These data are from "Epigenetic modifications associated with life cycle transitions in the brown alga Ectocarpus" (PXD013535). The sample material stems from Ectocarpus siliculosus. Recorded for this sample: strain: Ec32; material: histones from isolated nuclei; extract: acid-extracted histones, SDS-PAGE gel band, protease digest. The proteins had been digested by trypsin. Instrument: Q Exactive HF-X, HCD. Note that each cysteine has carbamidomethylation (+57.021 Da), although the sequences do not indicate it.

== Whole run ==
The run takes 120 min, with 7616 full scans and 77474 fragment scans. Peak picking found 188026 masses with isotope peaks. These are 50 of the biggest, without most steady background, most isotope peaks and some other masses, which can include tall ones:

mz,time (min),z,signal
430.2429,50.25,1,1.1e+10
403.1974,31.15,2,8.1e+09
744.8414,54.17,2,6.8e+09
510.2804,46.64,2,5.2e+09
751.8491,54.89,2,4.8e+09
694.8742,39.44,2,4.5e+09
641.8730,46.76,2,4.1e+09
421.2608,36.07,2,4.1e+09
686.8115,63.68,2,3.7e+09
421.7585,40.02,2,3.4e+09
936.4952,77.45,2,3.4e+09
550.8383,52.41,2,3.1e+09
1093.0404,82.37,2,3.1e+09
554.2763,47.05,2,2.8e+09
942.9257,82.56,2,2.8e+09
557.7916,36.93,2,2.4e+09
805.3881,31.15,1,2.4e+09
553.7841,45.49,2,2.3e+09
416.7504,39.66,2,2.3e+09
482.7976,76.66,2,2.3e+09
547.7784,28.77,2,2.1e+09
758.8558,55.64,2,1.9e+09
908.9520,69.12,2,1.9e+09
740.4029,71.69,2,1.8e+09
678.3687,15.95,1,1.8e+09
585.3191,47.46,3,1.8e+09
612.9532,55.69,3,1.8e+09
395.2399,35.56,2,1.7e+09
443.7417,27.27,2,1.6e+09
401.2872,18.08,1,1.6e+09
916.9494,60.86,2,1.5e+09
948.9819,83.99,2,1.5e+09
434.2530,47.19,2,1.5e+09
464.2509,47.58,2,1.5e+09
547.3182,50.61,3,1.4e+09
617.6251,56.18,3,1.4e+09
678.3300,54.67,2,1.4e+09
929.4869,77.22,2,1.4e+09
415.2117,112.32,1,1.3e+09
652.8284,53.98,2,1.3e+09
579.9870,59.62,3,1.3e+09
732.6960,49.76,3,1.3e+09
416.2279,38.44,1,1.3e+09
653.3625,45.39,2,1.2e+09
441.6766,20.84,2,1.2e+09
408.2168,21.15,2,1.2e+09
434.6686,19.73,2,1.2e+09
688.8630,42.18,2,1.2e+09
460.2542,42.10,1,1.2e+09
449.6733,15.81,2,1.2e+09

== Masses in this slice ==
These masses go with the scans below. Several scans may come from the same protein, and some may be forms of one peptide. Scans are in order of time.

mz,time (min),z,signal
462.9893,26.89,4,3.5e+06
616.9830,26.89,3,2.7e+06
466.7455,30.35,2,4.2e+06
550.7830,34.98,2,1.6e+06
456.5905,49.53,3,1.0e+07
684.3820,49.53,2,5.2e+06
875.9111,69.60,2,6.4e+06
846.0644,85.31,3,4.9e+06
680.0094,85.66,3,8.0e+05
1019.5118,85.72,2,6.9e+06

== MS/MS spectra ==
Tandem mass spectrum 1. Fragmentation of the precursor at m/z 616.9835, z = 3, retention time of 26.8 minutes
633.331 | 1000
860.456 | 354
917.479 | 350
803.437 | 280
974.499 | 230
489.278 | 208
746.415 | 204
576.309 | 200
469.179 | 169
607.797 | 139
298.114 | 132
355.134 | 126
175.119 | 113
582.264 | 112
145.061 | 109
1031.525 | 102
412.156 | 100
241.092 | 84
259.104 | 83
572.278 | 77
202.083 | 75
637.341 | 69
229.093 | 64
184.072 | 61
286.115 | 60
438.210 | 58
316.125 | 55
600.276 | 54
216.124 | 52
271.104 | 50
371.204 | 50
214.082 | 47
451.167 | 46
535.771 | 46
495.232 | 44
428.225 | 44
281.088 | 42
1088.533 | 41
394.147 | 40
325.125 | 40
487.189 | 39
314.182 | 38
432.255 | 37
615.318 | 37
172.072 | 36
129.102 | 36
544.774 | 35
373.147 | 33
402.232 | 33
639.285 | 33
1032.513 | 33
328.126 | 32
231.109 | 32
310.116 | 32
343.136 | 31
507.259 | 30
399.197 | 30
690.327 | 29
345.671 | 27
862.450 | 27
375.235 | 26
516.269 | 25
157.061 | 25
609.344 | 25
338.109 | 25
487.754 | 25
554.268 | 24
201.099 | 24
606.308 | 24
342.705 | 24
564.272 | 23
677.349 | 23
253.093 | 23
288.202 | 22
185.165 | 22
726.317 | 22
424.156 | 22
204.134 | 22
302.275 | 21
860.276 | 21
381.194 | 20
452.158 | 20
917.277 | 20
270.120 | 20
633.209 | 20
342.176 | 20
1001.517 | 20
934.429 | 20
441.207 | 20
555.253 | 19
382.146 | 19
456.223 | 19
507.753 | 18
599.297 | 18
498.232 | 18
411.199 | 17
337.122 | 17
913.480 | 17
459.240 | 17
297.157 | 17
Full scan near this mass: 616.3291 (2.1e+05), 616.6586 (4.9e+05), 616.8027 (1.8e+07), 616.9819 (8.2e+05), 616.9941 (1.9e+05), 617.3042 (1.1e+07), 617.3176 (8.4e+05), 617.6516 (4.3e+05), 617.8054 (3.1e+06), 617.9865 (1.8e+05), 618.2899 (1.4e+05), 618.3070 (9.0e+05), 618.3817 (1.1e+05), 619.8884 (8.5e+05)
Labelled peaks: {"y2 +GK": 204.134, "y4 +PT": 402.232, "y7^2+ +GPK": 342.705, "y9 +ND": 913.480, "y13^2+": 677.349, "b2 +SG": 145.061, "b7": 690.327, "b7^2+": 345.671, "y1-H2O": 129.102, "b10-H2O": 1032.513}
Candidate: SGTHLGHVFNDGPKPTGK
Confidence: 90%
Lower-ranked matches: -

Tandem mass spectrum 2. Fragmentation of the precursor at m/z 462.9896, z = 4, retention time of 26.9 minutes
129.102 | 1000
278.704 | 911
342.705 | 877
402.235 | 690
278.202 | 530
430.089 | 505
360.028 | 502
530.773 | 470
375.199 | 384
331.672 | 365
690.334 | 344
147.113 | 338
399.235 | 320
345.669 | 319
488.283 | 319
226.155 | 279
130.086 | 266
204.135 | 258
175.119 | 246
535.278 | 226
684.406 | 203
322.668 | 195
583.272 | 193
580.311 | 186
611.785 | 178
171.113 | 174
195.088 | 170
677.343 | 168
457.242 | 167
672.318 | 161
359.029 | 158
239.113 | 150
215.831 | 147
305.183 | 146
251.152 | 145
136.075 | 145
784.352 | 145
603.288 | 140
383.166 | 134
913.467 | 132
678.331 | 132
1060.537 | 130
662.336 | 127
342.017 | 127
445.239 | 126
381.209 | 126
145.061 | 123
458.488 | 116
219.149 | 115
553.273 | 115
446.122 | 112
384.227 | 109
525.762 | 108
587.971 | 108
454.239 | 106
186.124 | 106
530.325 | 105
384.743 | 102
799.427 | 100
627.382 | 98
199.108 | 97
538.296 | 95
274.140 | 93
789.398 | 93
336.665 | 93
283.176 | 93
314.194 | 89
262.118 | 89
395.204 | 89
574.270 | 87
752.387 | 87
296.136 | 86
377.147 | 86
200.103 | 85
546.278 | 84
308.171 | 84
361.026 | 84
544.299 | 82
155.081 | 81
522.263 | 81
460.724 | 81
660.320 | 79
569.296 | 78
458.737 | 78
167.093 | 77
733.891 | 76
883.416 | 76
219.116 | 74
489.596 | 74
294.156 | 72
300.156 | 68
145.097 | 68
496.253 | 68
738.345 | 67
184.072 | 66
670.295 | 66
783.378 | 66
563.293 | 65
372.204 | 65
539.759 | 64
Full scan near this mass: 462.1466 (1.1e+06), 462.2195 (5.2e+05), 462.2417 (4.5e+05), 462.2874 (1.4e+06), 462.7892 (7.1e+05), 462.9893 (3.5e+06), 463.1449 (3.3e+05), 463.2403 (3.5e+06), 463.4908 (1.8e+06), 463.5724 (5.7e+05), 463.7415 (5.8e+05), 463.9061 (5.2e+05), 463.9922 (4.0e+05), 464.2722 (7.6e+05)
The same neutral mass as scan 1, at another charge and at about the same time. Shared peaks include scan 1's b2, b7, b7^2+, y2, y4, y7^2+, y9 and y13^2+.
Labelled peaks: {"y1 +K": 147.113, "y2 +G": 204.135, "y3 +T": 305.183, "y4 +P": 402.235, "y5 +K": 530.325, "y6 +P": 627.382, "y6^2+": 314.194, "y7 +G": 684.406, "y7^2+": 342.705, "y8 +D": 799.427, "y9 +N": 913.467, "y9^2+": 457.242, "y10 +F": 1060.537, "y10^2+": 530.773, "y11^2+ +V": 580.311, "y13^2+ +GH": 677.343, "y14^2+ +L": 733.891, "y14^3+": 489.596, "y15^3+ +H": 535.278, "y17^3+ +GT": 587.971, "b2 +SG": 145.061, "b4 +TH": 383.166, "b5 +L": 496.253, "b6 +G": 553.273, "b7 +H": 690.334, "b7^2+": 345.669, "b8 +V": 789.398, "b8^2+": 395.204, "b10^2+ +FN": 525.762, "b11^2+ +D": 583.272, "b12^2+ +G": 611.785, "b13^2+ +P": 660.320, "y1-H2O": 129.102, "y1-NH3": 130.086, "y2-H2O": 186.124, "y4-H2O": 384.227, "y10-NH3^2+": 522.263, "b7-H2O": 672.318, "b7-H2O^2+": 336.665, "b11-H2O^2+": 574.270, "a7": 662.336, "parent-H2O^4+": 458.488, "parent-NH3^4+": 458.737, "GP internal": 155.081, "GH-CO internal": 167.093, "LG internal": 171.113, "GH internal": 195.088, "PT internal": 199.108, "PK internal": 226.155, "TH internal": 239.113, "HL internal": 251.152, "FN internal": 262.118, "GPK internal": 283.176, "GHV internal": 294.156, "GTH internal": 296.136, "HLG internal": 308.171, "FND internal": 377.147}
Candidate: SGTHLGHVFNDGPKPTGK
Confidence: 99%
Lower-ranked matches: -

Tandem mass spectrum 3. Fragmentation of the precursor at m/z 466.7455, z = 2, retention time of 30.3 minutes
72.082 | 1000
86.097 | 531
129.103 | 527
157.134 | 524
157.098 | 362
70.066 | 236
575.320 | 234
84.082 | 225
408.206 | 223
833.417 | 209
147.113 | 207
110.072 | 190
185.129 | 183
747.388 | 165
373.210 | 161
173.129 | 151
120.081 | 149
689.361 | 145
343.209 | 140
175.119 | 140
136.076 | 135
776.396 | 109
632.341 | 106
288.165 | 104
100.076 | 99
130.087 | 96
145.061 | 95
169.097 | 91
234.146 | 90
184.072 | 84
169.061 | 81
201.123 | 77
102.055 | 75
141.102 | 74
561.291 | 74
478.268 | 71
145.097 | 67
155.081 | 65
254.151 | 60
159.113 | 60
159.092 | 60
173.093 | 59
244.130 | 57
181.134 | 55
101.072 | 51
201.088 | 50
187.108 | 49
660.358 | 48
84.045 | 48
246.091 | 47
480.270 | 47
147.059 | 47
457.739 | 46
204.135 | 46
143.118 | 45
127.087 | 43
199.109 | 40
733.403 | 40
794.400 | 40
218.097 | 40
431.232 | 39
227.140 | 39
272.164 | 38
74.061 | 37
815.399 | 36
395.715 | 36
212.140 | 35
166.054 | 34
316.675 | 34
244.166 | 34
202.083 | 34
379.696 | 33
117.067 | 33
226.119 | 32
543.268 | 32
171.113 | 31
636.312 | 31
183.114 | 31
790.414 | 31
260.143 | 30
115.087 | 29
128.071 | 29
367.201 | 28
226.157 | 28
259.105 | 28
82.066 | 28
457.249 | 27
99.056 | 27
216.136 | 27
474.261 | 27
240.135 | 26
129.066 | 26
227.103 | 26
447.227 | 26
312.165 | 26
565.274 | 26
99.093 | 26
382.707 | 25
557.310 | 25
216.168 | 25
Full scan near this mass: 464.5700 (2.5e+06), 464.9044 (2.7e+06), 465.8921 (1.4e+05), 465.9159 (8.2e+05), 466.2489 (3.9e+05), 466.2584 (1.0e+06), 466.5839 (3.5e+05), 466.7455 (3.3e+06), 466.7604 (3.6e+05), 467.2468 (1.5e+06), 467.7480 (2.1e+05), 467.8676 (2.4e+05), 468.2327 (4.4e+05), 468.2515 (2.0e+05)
Labelled peaks: {"y1 +K": 147.113, "y2 +S": 234.146, "y4 +PF": 478.268, "y5 +P": 575.320, "y5^2+": 288.165, "y6 +G": 632.341, "y6^2+": 316.675, "y7 +G": 689.361, "y8 +S": 776.396, "y9 +G": 833.417, "b2 +VG": 157.098, "b3 +S": 244.130, "y1-NH3": 130.087, "y5-H2O": 557.310, "y8-H2O^2+": 379.696, "y9-H2O": 815.399, "y9-H2O^2+": 408.206, "b3-H2O": 226.119, "a2": 129.103, "a3": 216.136, "parent-H2O^2+": 457.739, "GS-CO internal": 117.067, "GP-CO internal": 127.087, "GS internal": 145.061, "GP internal": 155.081, "GSG-H2O internal": 184.072, "GSG internal": 202.083, "GSGG internal": 259.105, "imm. P": 70.066, "imm. V": 72.082, "imm. K-NH3": 84.082, "imm. F": 120.081}
Candidate: VGSGGPPFSK
Confidence: 99%
Lower-ranked matches: -

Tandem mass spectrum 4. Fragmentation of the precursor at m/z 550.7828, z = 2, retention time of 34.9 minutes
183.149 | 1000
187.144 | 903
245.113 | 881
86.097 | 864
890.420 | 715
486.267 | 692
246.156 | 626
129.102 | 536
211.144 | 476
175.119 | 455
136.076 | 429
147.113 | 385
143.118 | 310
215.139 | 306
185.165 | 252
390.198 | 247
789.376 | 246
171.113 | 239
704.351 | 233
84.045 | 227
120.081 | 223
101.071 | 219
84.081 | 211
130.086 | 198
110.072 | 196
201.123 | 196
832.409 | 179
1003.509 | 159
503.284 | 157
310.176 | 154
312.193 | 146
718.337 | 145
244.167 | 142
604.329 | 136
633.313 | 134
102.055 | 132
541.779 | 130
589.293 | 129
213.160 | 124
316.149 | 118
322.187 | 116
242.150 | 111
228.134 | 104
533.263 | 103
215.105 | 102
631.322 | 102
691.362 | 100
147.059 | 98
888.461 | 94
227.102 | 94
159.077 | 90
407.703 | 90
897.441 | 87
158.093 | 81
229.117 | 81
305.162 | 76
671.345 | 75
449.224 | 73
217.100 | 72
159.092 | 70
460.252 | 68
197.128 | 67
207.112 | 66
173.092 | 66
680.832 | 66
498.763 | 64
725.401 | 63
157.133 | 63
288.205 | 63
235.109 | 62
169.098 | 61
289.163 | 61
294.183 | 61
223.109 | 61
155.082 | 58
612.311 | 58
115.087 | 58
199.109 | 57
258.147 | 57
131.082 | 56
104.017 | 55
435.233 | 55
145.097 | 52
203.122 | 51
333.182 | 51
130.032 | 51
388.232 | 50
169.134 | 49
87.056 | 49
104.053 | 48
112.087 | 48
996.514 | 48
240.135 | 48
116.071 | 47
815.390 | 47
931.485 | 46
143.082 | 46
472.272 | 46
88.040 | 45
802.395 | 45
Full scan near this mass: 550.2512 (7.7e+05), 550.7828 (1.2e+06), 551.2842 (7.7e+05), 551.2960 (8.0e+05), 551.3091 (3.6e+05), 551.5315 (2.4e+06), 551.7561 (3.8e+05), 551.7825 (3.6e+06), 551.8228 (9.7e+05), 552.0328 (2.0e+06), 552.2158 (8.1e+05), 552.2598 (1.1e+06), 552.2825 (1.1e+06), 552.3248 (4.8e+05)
Labelled peaks: {"y1 +R": 175.119, "y2 +A": 246.156, "y4 +VD": 460.252, "y5 +E": 589.293, "y6 +E": 718.337, "y7 +A": 789.376, "y8 +T": 890.420, "y9 +L": 1003.509, "b2 +PL": 211.144, "b3 +T": 312.193, "y1-NH3": 158.093, "b3-H2O": 294.183, "a2": 183.149, "parent-H2O^2+": 541.779, "imm. E-H2O": 84.045, "imm. L/I": 86.097, "imm. D": 88.040, "imm. E": 102.055, "imm. R-NH3": 112.087}
Candidate: PLTAEEVDAR
Confidence: 99%
Lower-ranked matches: -

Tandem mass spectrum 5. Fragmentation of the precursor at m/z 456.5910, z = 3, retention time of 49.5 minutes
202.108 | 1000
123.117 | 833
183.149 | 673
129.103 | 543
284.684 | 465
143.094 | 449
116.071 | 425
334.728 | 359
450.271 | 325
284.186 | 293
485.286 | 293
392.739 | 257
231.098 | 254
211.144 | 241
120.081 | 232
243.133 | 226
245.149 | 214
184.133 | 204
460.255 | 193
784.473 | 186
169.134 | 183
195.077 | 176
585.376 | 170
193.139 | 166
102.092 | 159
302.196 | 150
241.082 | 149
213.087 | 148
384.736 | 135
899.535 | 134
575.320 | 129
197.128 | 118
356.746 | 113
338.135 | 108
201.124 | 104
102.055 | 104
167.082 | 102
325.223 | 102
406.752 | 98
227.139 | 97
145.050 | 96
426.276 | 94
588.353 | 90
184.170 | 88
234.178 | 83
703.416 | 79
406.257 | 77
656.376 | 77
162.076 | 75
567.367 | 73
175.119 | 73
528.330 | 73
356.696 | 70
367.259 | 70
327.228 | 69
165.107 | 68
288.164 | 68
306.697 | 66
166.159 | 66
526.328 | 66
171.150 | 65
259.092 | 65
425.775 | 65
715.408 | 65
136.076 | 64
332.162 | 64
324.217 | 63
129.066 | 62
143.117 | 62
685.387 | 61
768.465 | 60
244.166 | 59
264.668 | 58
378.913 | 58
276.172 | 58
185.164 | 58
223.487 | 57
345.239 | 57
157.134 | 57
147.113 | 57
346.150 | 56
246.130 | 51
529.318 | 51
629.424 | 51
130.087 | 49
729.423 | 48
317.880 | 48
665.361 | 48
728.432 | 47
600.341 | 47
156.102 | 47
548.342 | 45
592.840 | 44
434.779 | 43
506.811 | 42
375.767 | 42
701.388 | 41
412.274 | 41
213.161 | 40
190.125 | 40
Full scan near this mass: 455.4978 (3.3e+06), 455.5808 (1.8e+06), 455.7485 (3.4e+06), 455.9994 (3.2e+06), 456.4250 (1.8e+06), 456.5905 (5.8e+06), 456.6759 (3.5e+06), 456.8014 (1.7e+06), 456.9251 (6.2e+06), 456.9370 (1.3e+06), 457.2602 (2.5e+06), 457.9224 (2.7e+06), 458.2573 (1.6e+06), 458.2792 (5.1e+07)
Labelled peaks: {"y1 +P": 116.071, "y2 +K": 244.166, "y5 +PSF": 575.320, "y5^2+": 288.164, "y6 +K": 703.416, "y8 +PV": 899.535, "y8^2+": 450.271, "y9^2+ +L": 506.811, "b2 +EE": 259.092, "y2-NH3": 227.139, "y4-H2O": 460.255, "y7-H2O": 784.473, "y7-H2O^2+": 392.739, "b2-H2O": 241.082, "b3-H2O": 338.135, "a1": 102.055, "a2": 231.098, "PVK internal": 325.223, "PSF internal": 332.162, "PVKPSF internal": 656.376, "imm. F": 120.081}
Candidate: EEPLPVKPSFKP
Confidence: 99%
Lower-ranked matches: -

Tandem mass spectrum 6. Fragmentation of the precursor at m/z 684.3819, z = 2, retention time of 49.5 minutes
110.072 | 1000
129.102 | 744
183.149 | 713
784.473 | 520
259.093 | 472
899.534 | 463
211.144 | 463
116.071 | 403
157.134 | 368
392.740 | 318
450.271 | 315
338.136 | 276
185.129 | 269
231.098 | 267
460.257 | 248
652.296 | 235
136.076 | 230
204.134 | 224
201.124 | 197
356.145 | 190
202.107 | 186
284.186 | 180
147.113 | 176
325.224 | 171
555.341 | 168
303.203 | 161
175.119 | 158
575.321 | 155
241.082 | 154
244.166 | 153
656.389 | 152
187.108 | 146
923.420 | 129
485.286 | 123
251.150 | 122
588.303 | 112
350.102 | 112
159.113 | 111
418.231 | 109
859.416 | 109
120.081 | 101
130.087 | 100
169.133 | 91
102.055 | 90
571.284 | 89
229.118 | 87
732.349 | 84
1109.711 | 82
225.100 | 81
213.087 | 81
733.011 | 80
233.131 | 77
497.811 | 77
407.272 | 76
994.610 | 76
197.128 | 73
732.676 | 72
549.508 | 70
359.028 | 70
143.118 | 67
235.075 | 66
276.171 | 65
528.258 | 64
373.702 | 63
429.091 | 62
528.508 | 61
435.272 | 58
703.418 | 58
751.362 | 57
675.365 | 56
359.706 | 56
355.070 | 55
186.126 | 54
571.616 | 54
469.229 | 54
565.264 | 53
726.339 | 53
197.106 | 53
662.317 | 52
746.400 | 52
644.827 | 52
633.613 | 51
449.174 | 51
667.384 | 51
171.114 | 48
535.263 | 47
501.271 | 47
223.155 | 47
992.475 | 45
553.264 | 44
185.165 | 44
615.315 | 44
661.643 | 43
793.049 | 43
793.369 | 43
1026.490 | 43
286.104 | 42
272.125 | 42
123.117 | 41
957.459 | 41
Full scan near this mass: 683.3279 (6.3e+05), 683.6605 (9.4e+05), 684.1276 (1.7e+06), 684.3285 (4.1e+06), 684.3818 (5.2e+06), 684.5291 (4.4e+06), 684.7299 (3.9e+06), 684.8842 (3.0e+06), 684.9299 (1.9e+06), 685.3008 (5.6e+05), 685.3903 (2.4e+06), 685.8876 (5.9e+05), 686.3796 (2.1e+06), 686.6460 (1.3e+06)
Same neutral mass as scan 5, at another charge and at about the same time. Shared peaks include scan 5's b2, y1, y2, y5, y6, y8 and y8^2+.
Labelled peaks: {"y1 +P": 116.071, "y2 +K": 244.166, "y5 +PSF": 575.321, "y6 +K": 703.418, "y8 +PV": 899.534, "y8^2+": 450.271, "y10^2+ +PL": 555.341, "b2 +EE": 259.093, "b3 +P": 356.145, "b4 +L": 469.229, "y4-H2O": 460.257, "y7-H2O": 784.473, "y7-H2O^2+": 392.740, "y9-H2O": 994.610, "y9-H2O^2+": 497.811, "b2-H2O": 241.082, "b3-H2O": 338.136, "a1": 102.055, "a2": 231.098, "PVK internal": 325.224, "imm. F": 120.081}
Candidate: EEPLPVKPSFKP
Confidence: 99%
Lower-ranked matches: -

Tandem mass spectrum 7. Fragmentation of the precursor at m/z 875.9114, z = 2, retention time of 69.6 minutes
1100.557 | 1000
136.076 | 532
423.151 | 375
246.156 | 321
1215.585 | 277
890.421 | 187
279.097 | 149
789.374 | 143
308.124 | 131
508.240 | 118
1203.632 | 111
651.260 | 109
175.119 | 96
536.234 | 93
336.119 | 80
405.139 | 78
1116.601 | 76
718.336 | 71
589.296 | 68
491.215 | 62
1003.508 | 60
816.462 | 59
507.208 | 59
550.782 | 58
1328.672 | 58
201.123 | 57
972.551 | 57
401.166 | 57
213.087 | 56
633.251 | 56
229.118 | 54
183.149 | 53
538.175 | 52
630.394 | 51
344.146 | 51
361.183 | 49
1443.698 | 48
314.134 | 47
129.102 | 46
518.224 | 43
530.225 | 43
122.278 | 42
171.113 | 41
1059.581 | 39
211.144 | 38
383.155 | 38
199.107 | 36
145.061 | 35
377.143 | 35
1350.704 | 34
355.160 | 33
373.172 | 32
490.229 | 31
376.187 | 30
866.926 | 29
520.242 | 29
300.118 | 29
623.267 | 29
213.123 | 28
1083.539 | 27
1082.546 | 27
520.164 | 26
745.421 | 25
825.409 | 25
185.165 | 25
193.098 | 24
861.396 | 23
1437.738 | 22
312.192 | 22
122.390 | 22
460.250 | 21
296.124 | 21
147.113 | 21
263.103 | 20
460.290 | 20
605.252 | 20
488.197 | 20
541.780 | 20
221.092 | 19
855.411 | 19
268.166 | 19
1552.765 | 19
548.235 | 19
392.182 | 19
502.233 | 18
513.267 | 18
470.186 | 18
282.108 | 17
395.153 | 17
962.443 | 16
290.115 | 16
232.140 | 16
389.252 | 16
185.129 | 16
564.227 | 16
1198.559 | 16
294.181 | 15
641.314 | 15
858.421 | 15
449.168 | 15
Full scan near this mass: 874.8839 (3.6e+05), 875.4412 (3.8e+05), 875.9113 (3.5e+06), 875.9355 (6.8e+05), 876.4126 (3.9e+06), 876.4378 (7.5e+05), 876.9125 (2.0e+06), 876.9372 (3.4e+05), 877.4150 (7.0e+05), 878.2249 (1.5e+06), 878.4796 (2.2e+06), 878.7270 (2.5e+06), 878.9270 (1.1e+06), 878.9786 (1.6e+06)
Relative to scan 4, the neutral mass is about 650.26 Da heavier. The peaks in common include that scan's y1, y2, y4, y5, y6, y7, y8 and y9. Shifted by that mass: that scan's b2 to 861.396 (b8 here), b3 to 962.443 (b9 here).
Labelled peaks: {"y1 +R": 175.119, "y2 +A": 246.156, "y3 +D": 361.183, "y4 +V": 460.250, "y5 +E": 589.296, "y6 +E": 718.336, "y7 +A": 789.374, "y8 +T": 890.421, "y9 +L": 1003.508, "y10 +P": 1100.557, "y10^2+": 550.782, "y11 +D": 1215.585, "y12 +L": 1328.672, "y13 +D": 1443.698, "b2 +SG": 145.061, "b3 +Y": 308.124, "b4 +D": 423.151, "b5 +L": 536.234, "b6 +D": 651.260, "b8 +PL": 861.396, "b9 +T": 962.443, "y10-H2O": 1082.546, "y10-NH3": 1083.539, "y10-H2O^2+": 541.780, "y11-NH3": 1198.559, "b3-H2O": 290.115, "b4-H2O": 405.139, "b5-H2O": 518.224, "b6-H2O": 633.251, "a4": 395.153, "a5": 508.240, "a6": 623.267, "PL-CO internal": 183.149, "GY-CO internal": 193.098, "DL-CO internal": 201.123, "PL internal": 211.144, "DP internal": 213.087, "GY internal": 221.092, "DL internal": 229.118, "YD internal": 279.097, "PLT-H2O internal": 294.181, "PLT internal": 312.192, "GYD internal": 336.119, "DLD internal": 344.146, "YDL internal": 392.182, "YDLD internal": 507.208, "PLTAEE internal": 641.314, "imm. Y": 136.076}
Candidate: SGYDLDPLTAEEVDAR
Confidence: 99%
Lower-ranked matches: -
Likely co-fragmented peptide: TPDSFSGSGVADAVATLR [z=2] - b2 199.107, b3 314.134, y3 389.252, b4 401.166, y4 460.290, b5 548.235, y6 630.394, y7 745.421, y8 816.462, y10 972.551, y11 1059.581, y12 1116.601, y13 1203.632, y14 1350.704, y15 1437.738, y16 1552.765

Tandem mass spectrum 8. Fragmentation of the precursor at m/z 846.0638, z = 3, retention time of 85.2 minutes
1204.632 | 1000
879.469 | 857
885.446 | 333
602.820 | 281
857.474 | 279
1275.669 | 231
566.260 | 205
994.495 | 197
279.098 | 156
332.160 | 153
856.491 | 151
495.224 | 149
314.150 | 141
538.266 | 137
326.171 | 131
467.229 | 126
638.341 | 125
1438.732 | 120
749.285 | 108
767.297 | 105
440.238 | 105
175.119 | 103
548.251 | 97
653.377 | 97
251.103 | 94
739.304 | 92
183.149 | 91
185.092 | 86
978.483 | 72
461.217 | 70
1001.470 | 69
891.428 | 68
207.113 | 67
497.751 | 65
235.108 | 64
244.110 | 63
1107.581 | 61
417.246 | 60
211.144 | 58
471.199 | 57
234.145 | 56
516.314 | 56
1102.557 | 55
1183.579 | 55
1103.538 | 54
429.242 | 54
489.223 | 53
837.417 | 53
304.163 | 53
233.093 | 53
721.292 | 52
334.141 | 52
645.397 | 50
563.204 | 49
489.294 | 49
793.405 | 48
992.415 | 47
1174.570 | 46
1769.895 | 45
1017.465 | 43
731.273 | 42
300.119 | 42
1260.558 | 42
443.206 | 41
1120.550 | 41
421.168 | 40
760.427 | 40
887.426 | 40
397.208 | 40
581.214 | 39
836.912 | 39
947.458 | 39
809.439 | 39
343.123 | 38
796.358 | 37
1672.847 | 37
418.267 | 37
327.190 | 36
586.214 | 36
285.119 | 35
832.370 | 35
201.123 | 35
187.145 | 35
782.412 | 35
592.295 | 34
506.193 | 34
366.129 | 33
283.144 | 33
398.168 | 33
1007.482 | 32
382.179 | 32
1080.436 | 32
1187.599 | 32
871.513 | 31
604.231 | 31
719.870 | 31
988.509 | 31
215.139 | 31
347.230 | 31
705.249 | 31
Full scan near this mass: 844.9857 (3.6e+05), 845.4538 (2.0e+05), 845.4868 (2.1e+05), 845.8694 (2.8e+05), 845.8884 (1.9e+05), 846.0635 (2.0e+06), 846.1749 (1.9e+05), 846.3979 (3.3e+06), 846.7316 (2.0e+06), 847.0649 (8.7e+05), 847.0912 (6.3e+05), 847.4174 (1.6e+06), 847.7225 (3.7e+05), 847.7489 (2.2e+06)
Labelled peaks: {"y1 +R": 175.119, "y2 +E": 304.163, "y3 +I": 417.246, "y4 +V": 516.314, "y5 +H": 653.377, "y5^2+": 327.190, "y6 +E": 782.412, "y7 +P": 879.469, "y7^2+": 440.238, "y8 +D": 994.495, "y8^2+": 497.751, "y9 +I": 1107.581, "y10 +P": 1204.632, "y10^2+": 602.820, "y11 +A": 1275.669, "y11^2+": 638.341, "y12 +Y": 1438.732, "y12^2+": 719.870, "y13^2+ +F": 793.405, "y14 +S": 1672.847, "y15 +P": 1769.895, "y15^2+": 885.446, "y16^2+ +W": 978.483, "b2 +YD": 279.098, "b3 +S": 366.129, "b7": 767.297, "y10-NH3": 1187.599, "y20-H2O^2+": 1120.550, "b5-H2O": 506.193, "b6-H2O": 563.204, "b7-H2O": 749.285, "b10-H2O": 1080.436, "a2": 251.103, "a7": 739.304, "PI-CO internal": 183.149, "PS internal": 185.092, "SF-CO internal": 207.113, "PI internal": 211.144, "SF internal": 235.108, "GW internal": 244.110, "PSF-H2O internal": 314.150, "PID internal": 326.171, "PSF internal": 332.160, "FYA internal": 382.179, "APID internal": 397.208, "SFY internal": 398.168, "PSFY internal": 495.224, "PSFYA internal": 566.260}
Candidate: YDSGTGWPSFYAPIDPEHVIER
Confidence: 99%
Lower-ranked matches: -

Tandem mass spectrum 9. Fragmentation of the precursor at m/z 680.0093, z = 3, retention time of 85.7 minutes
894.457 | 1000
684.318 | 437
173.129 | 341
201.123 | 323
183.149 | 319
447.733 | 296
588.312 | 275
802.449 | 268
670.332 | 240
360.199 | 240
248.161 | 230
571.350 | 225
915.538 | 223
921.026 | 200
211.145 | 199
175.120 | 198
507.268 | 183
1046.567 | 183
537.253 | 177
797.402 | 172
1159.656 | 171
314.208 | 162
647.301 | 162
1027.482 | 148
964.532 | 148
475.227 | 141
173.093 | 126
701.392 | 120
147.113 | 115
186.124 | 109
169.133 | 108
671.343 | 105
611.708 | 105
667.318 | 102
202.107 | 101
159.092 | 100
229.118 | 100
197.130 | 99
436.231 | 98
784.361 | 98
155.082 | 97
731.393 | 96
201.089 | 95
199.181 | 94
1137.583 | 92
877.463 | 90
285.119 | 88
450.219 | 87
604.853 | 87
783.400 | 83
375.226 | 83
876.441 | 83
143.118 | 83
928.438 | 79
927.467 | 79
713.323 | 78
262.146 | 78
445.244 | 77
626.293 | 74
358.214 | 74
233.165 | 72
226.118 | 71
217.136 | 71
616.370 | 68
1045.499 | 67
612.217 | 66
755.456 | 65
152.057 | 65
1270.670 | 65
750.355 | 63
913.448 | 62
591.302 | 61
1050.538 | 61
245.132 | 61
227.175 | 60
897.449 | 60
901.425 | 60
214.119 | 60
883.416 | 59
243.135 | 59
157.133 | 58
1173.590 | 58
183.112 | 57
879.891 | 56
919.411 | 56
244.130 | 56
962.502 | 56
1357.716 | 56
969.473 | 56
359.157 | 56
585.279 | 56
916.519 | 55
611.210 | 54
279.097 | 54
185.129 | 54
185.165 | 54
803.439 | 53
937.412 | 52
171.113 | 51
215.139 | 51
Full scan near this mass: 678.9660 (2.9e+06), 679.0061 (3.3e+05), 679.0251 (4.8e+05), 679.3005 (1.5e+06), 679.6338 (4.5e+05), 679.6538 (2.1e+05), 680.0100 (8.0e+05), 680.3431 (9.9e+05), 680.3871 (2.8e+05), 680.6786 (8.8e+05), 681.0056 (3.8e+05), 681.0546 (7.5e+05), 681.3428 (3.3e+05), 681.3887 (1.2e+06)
Labelled peaks: {"y1 +K": 147.113, "y2 +T": 248.161, "y4 +SD": 450.219, "y5 +S": 537.253, "y6 +F": 684.318, "y7 +L": 797.402, "y8 +P": 894.457, "y8^2+": 447.733, "y10 +GV": 1050.538, "y11 +S": 1137.583, "b2 +AE": 201.089, "b4 +GT": 359.157, "b11": 1045.499, "y8-H2O": 876.441, "b6-H2O": 626.293, "b7-H2O": 713.323, "b8-H2O": 784.361, "b11-H2O": 1027.482, "a2": 173.093, "VSG-H2O internal": 226.118, "VSG internal": 244.130, "PLF internal": 358.214, "PLFS internal": 445.244, "PLFSSD internal": 647.301, "imm. W": 159.092}
Candidate: AEGTWVSAVSGVPLFSSDTK
Confidence: 99%
Lower-ranked matches: -

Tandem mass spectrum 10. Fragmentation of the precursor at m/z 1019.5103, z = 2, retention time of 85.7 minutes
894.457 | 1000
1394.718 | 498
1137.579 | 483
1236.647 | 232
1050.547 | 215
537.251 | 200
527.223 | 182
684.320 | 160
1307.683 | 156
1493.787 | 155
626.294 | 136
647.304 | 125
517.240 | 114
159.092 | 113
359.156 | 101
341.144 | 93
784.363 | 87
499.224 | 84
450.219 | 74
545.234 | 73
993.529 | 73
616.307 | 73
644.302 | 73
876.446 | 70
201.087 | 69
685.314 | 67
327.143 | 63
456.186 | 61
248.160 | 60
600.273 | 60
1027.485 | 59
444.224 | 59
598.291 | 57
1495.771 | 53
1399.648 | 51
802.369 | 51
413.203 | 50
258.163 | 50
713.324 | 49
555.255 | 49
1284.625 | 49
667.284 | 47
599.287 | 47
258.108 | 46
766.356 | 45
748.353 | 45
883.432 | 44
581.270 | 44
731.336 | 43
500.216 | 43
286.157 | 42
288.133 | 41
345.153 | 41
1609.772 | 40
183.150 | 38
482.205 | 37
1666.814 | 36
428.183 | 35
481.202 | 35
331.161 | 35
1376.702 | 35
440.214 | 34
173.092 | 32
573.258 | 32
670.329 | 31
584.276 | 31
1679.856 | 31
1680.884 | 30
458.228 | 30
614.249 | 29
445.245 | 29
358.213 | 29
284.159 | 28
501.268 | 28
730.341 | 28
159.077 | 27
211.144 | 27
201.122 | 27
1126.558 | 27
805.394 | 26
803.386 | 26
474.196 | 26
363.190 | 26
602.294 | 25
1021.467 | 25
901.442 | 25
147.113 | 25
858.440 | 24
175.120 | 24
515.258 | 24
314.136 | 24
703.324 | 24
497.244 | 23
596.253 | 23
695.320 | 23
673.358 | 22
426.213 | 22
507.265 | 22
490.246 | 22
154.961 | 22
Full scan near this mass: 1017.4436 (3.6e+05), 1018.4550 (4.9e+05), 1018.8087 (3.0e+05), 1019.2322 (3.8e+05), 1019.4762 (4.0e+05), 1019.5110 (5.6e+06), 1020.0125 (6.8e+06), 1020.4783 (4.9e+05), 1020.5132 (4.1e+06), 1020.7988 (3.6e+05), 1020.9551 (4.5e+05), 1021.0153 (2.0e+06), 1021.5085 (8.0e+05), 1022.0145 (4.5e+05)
The same neutral mass as scan 9, at another charge and at about the same time. Shared peaks include that scan's y1, y2, y4, y5, y6, y8, y10 and y11.
Labelled peaks: {"y1 +K": 147.113, "y2 +T": 248.160, "y3 +D": 363.190, "y4 +S": 450.219, "y5 +S": 537.251, "y6 +F": 684.320, "y8 +PL": 894.457, "y9 +V": 993.529, "y10 +G": 1050.547, "y11 +S": 1137.579, "y12 +V": 1236.647, "y13 +A": 1307.683, "y14 +S": 1394.718, "y15 +V": 1493.787, "y16 +W": 1679.856, "b2 +AE": 201.087, "b3 +G": 258.108, "b4 +T": 359.156, "b5 +W": 545.234, "b6 +V": 644.302, "b7 +S": 731.336, "b8 +A": 802.369, "b9 +V": 901.442, "y8-H2O": 876.446, "y14-H2O": 1376.702, "b4-H2O": 341.144, "b5-H2O": 527.223, "b6-H2O": 626.294, "b7-H2O": 713.324, "b8-H2O": 784.363, "b9-H2O": 883.432, "b11-H2O": 1027.485, "b12-H2O": 1126.558, "a2": 173.092, "a4": 331.161, "a5": 517.240, "a6": 616.307, "GT internal": 159.077, "PL-CO internal": 183.150, "PL internal": 211.144, "WV internal": 286.157, "TW internal": 288.133, "GTW-H2O internal": 327.143, "GTW internal": 345.153, "PLF internal": 358.213, "GTWV internal": 444.224, "PLFS internal": 445.245, "EGTW internal": 474.196, "PLFSSD internal": 647.304, "imm. W": 159.092}
Candidate: AEGTWVSAVSGVPLFSSDTK
Confidence: 99%
Lower-ranked matches: -
Likely co-fragmented peptide: VTTAGPIDGSIDELYAFGGR [z=2] - y1 175.120, b2 201.122, y5 507.265, y6 670.329, y12 1284.625, y13 1399.648, y16 1666.814

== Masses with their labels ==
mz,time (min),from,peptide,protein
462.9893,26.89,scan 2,SGTHLGHVFNDGPKPTGK,Peptide-methionine (R)-S-oxide reductase (D7G6H6)
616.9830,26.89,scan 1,SGTHLGHVFNDGPKPTGK,Peptide-methionine (R)-S-oxide reductase (D7G6H6)
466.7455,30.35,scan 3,VGSGGPPFSK,Peptide-methionine (R)-S-oxide reductase (D7G6H6)
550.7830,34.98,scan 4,PLTAEEVDAR,Peptide-methionine (R)-S-oxide reductase (D7G6H6)
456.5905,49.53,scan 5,EEPLPVKPSFKP,Peptide-methionine (R)-S-oxide reductase (D7G6H6)
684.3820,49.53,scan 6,EEPLPVKPSFKP,Peptide-methionine (R)-S-oxide reductase (D7G6H6)
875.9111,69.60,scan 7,SGYDLDPLTAEEVDAR,Peptide-methionine (R)-S-oxide reductase (D7G6H6)
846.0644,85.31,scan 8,YDSGTGWPSFYAPIDPEHVIER,Peptide-methionine (R)-S-oxide reductase (D7G6H6)
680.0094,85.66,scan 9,AEGTWVSAVSGVPLFSSDTK,Peptide-methionine (R)-S-oxide reductase (D7G6H6)
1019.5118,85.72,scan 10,AEGTWVSAVSGVPLFSSDTK,Peptide-methionine (R)-S-oxide reductase (D7G6H6)

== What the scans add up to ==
- Scans 1, 2, 3, 4, 5, 6, 7, 8, 9 and 10: 7 peptides of Peptide-methionine (R)-S-oxide reductase (Esi_0075_0020, D7G6H6). These scans cover residues 80-105, 140-181, 204-221 and 236-247 of its 247 residues.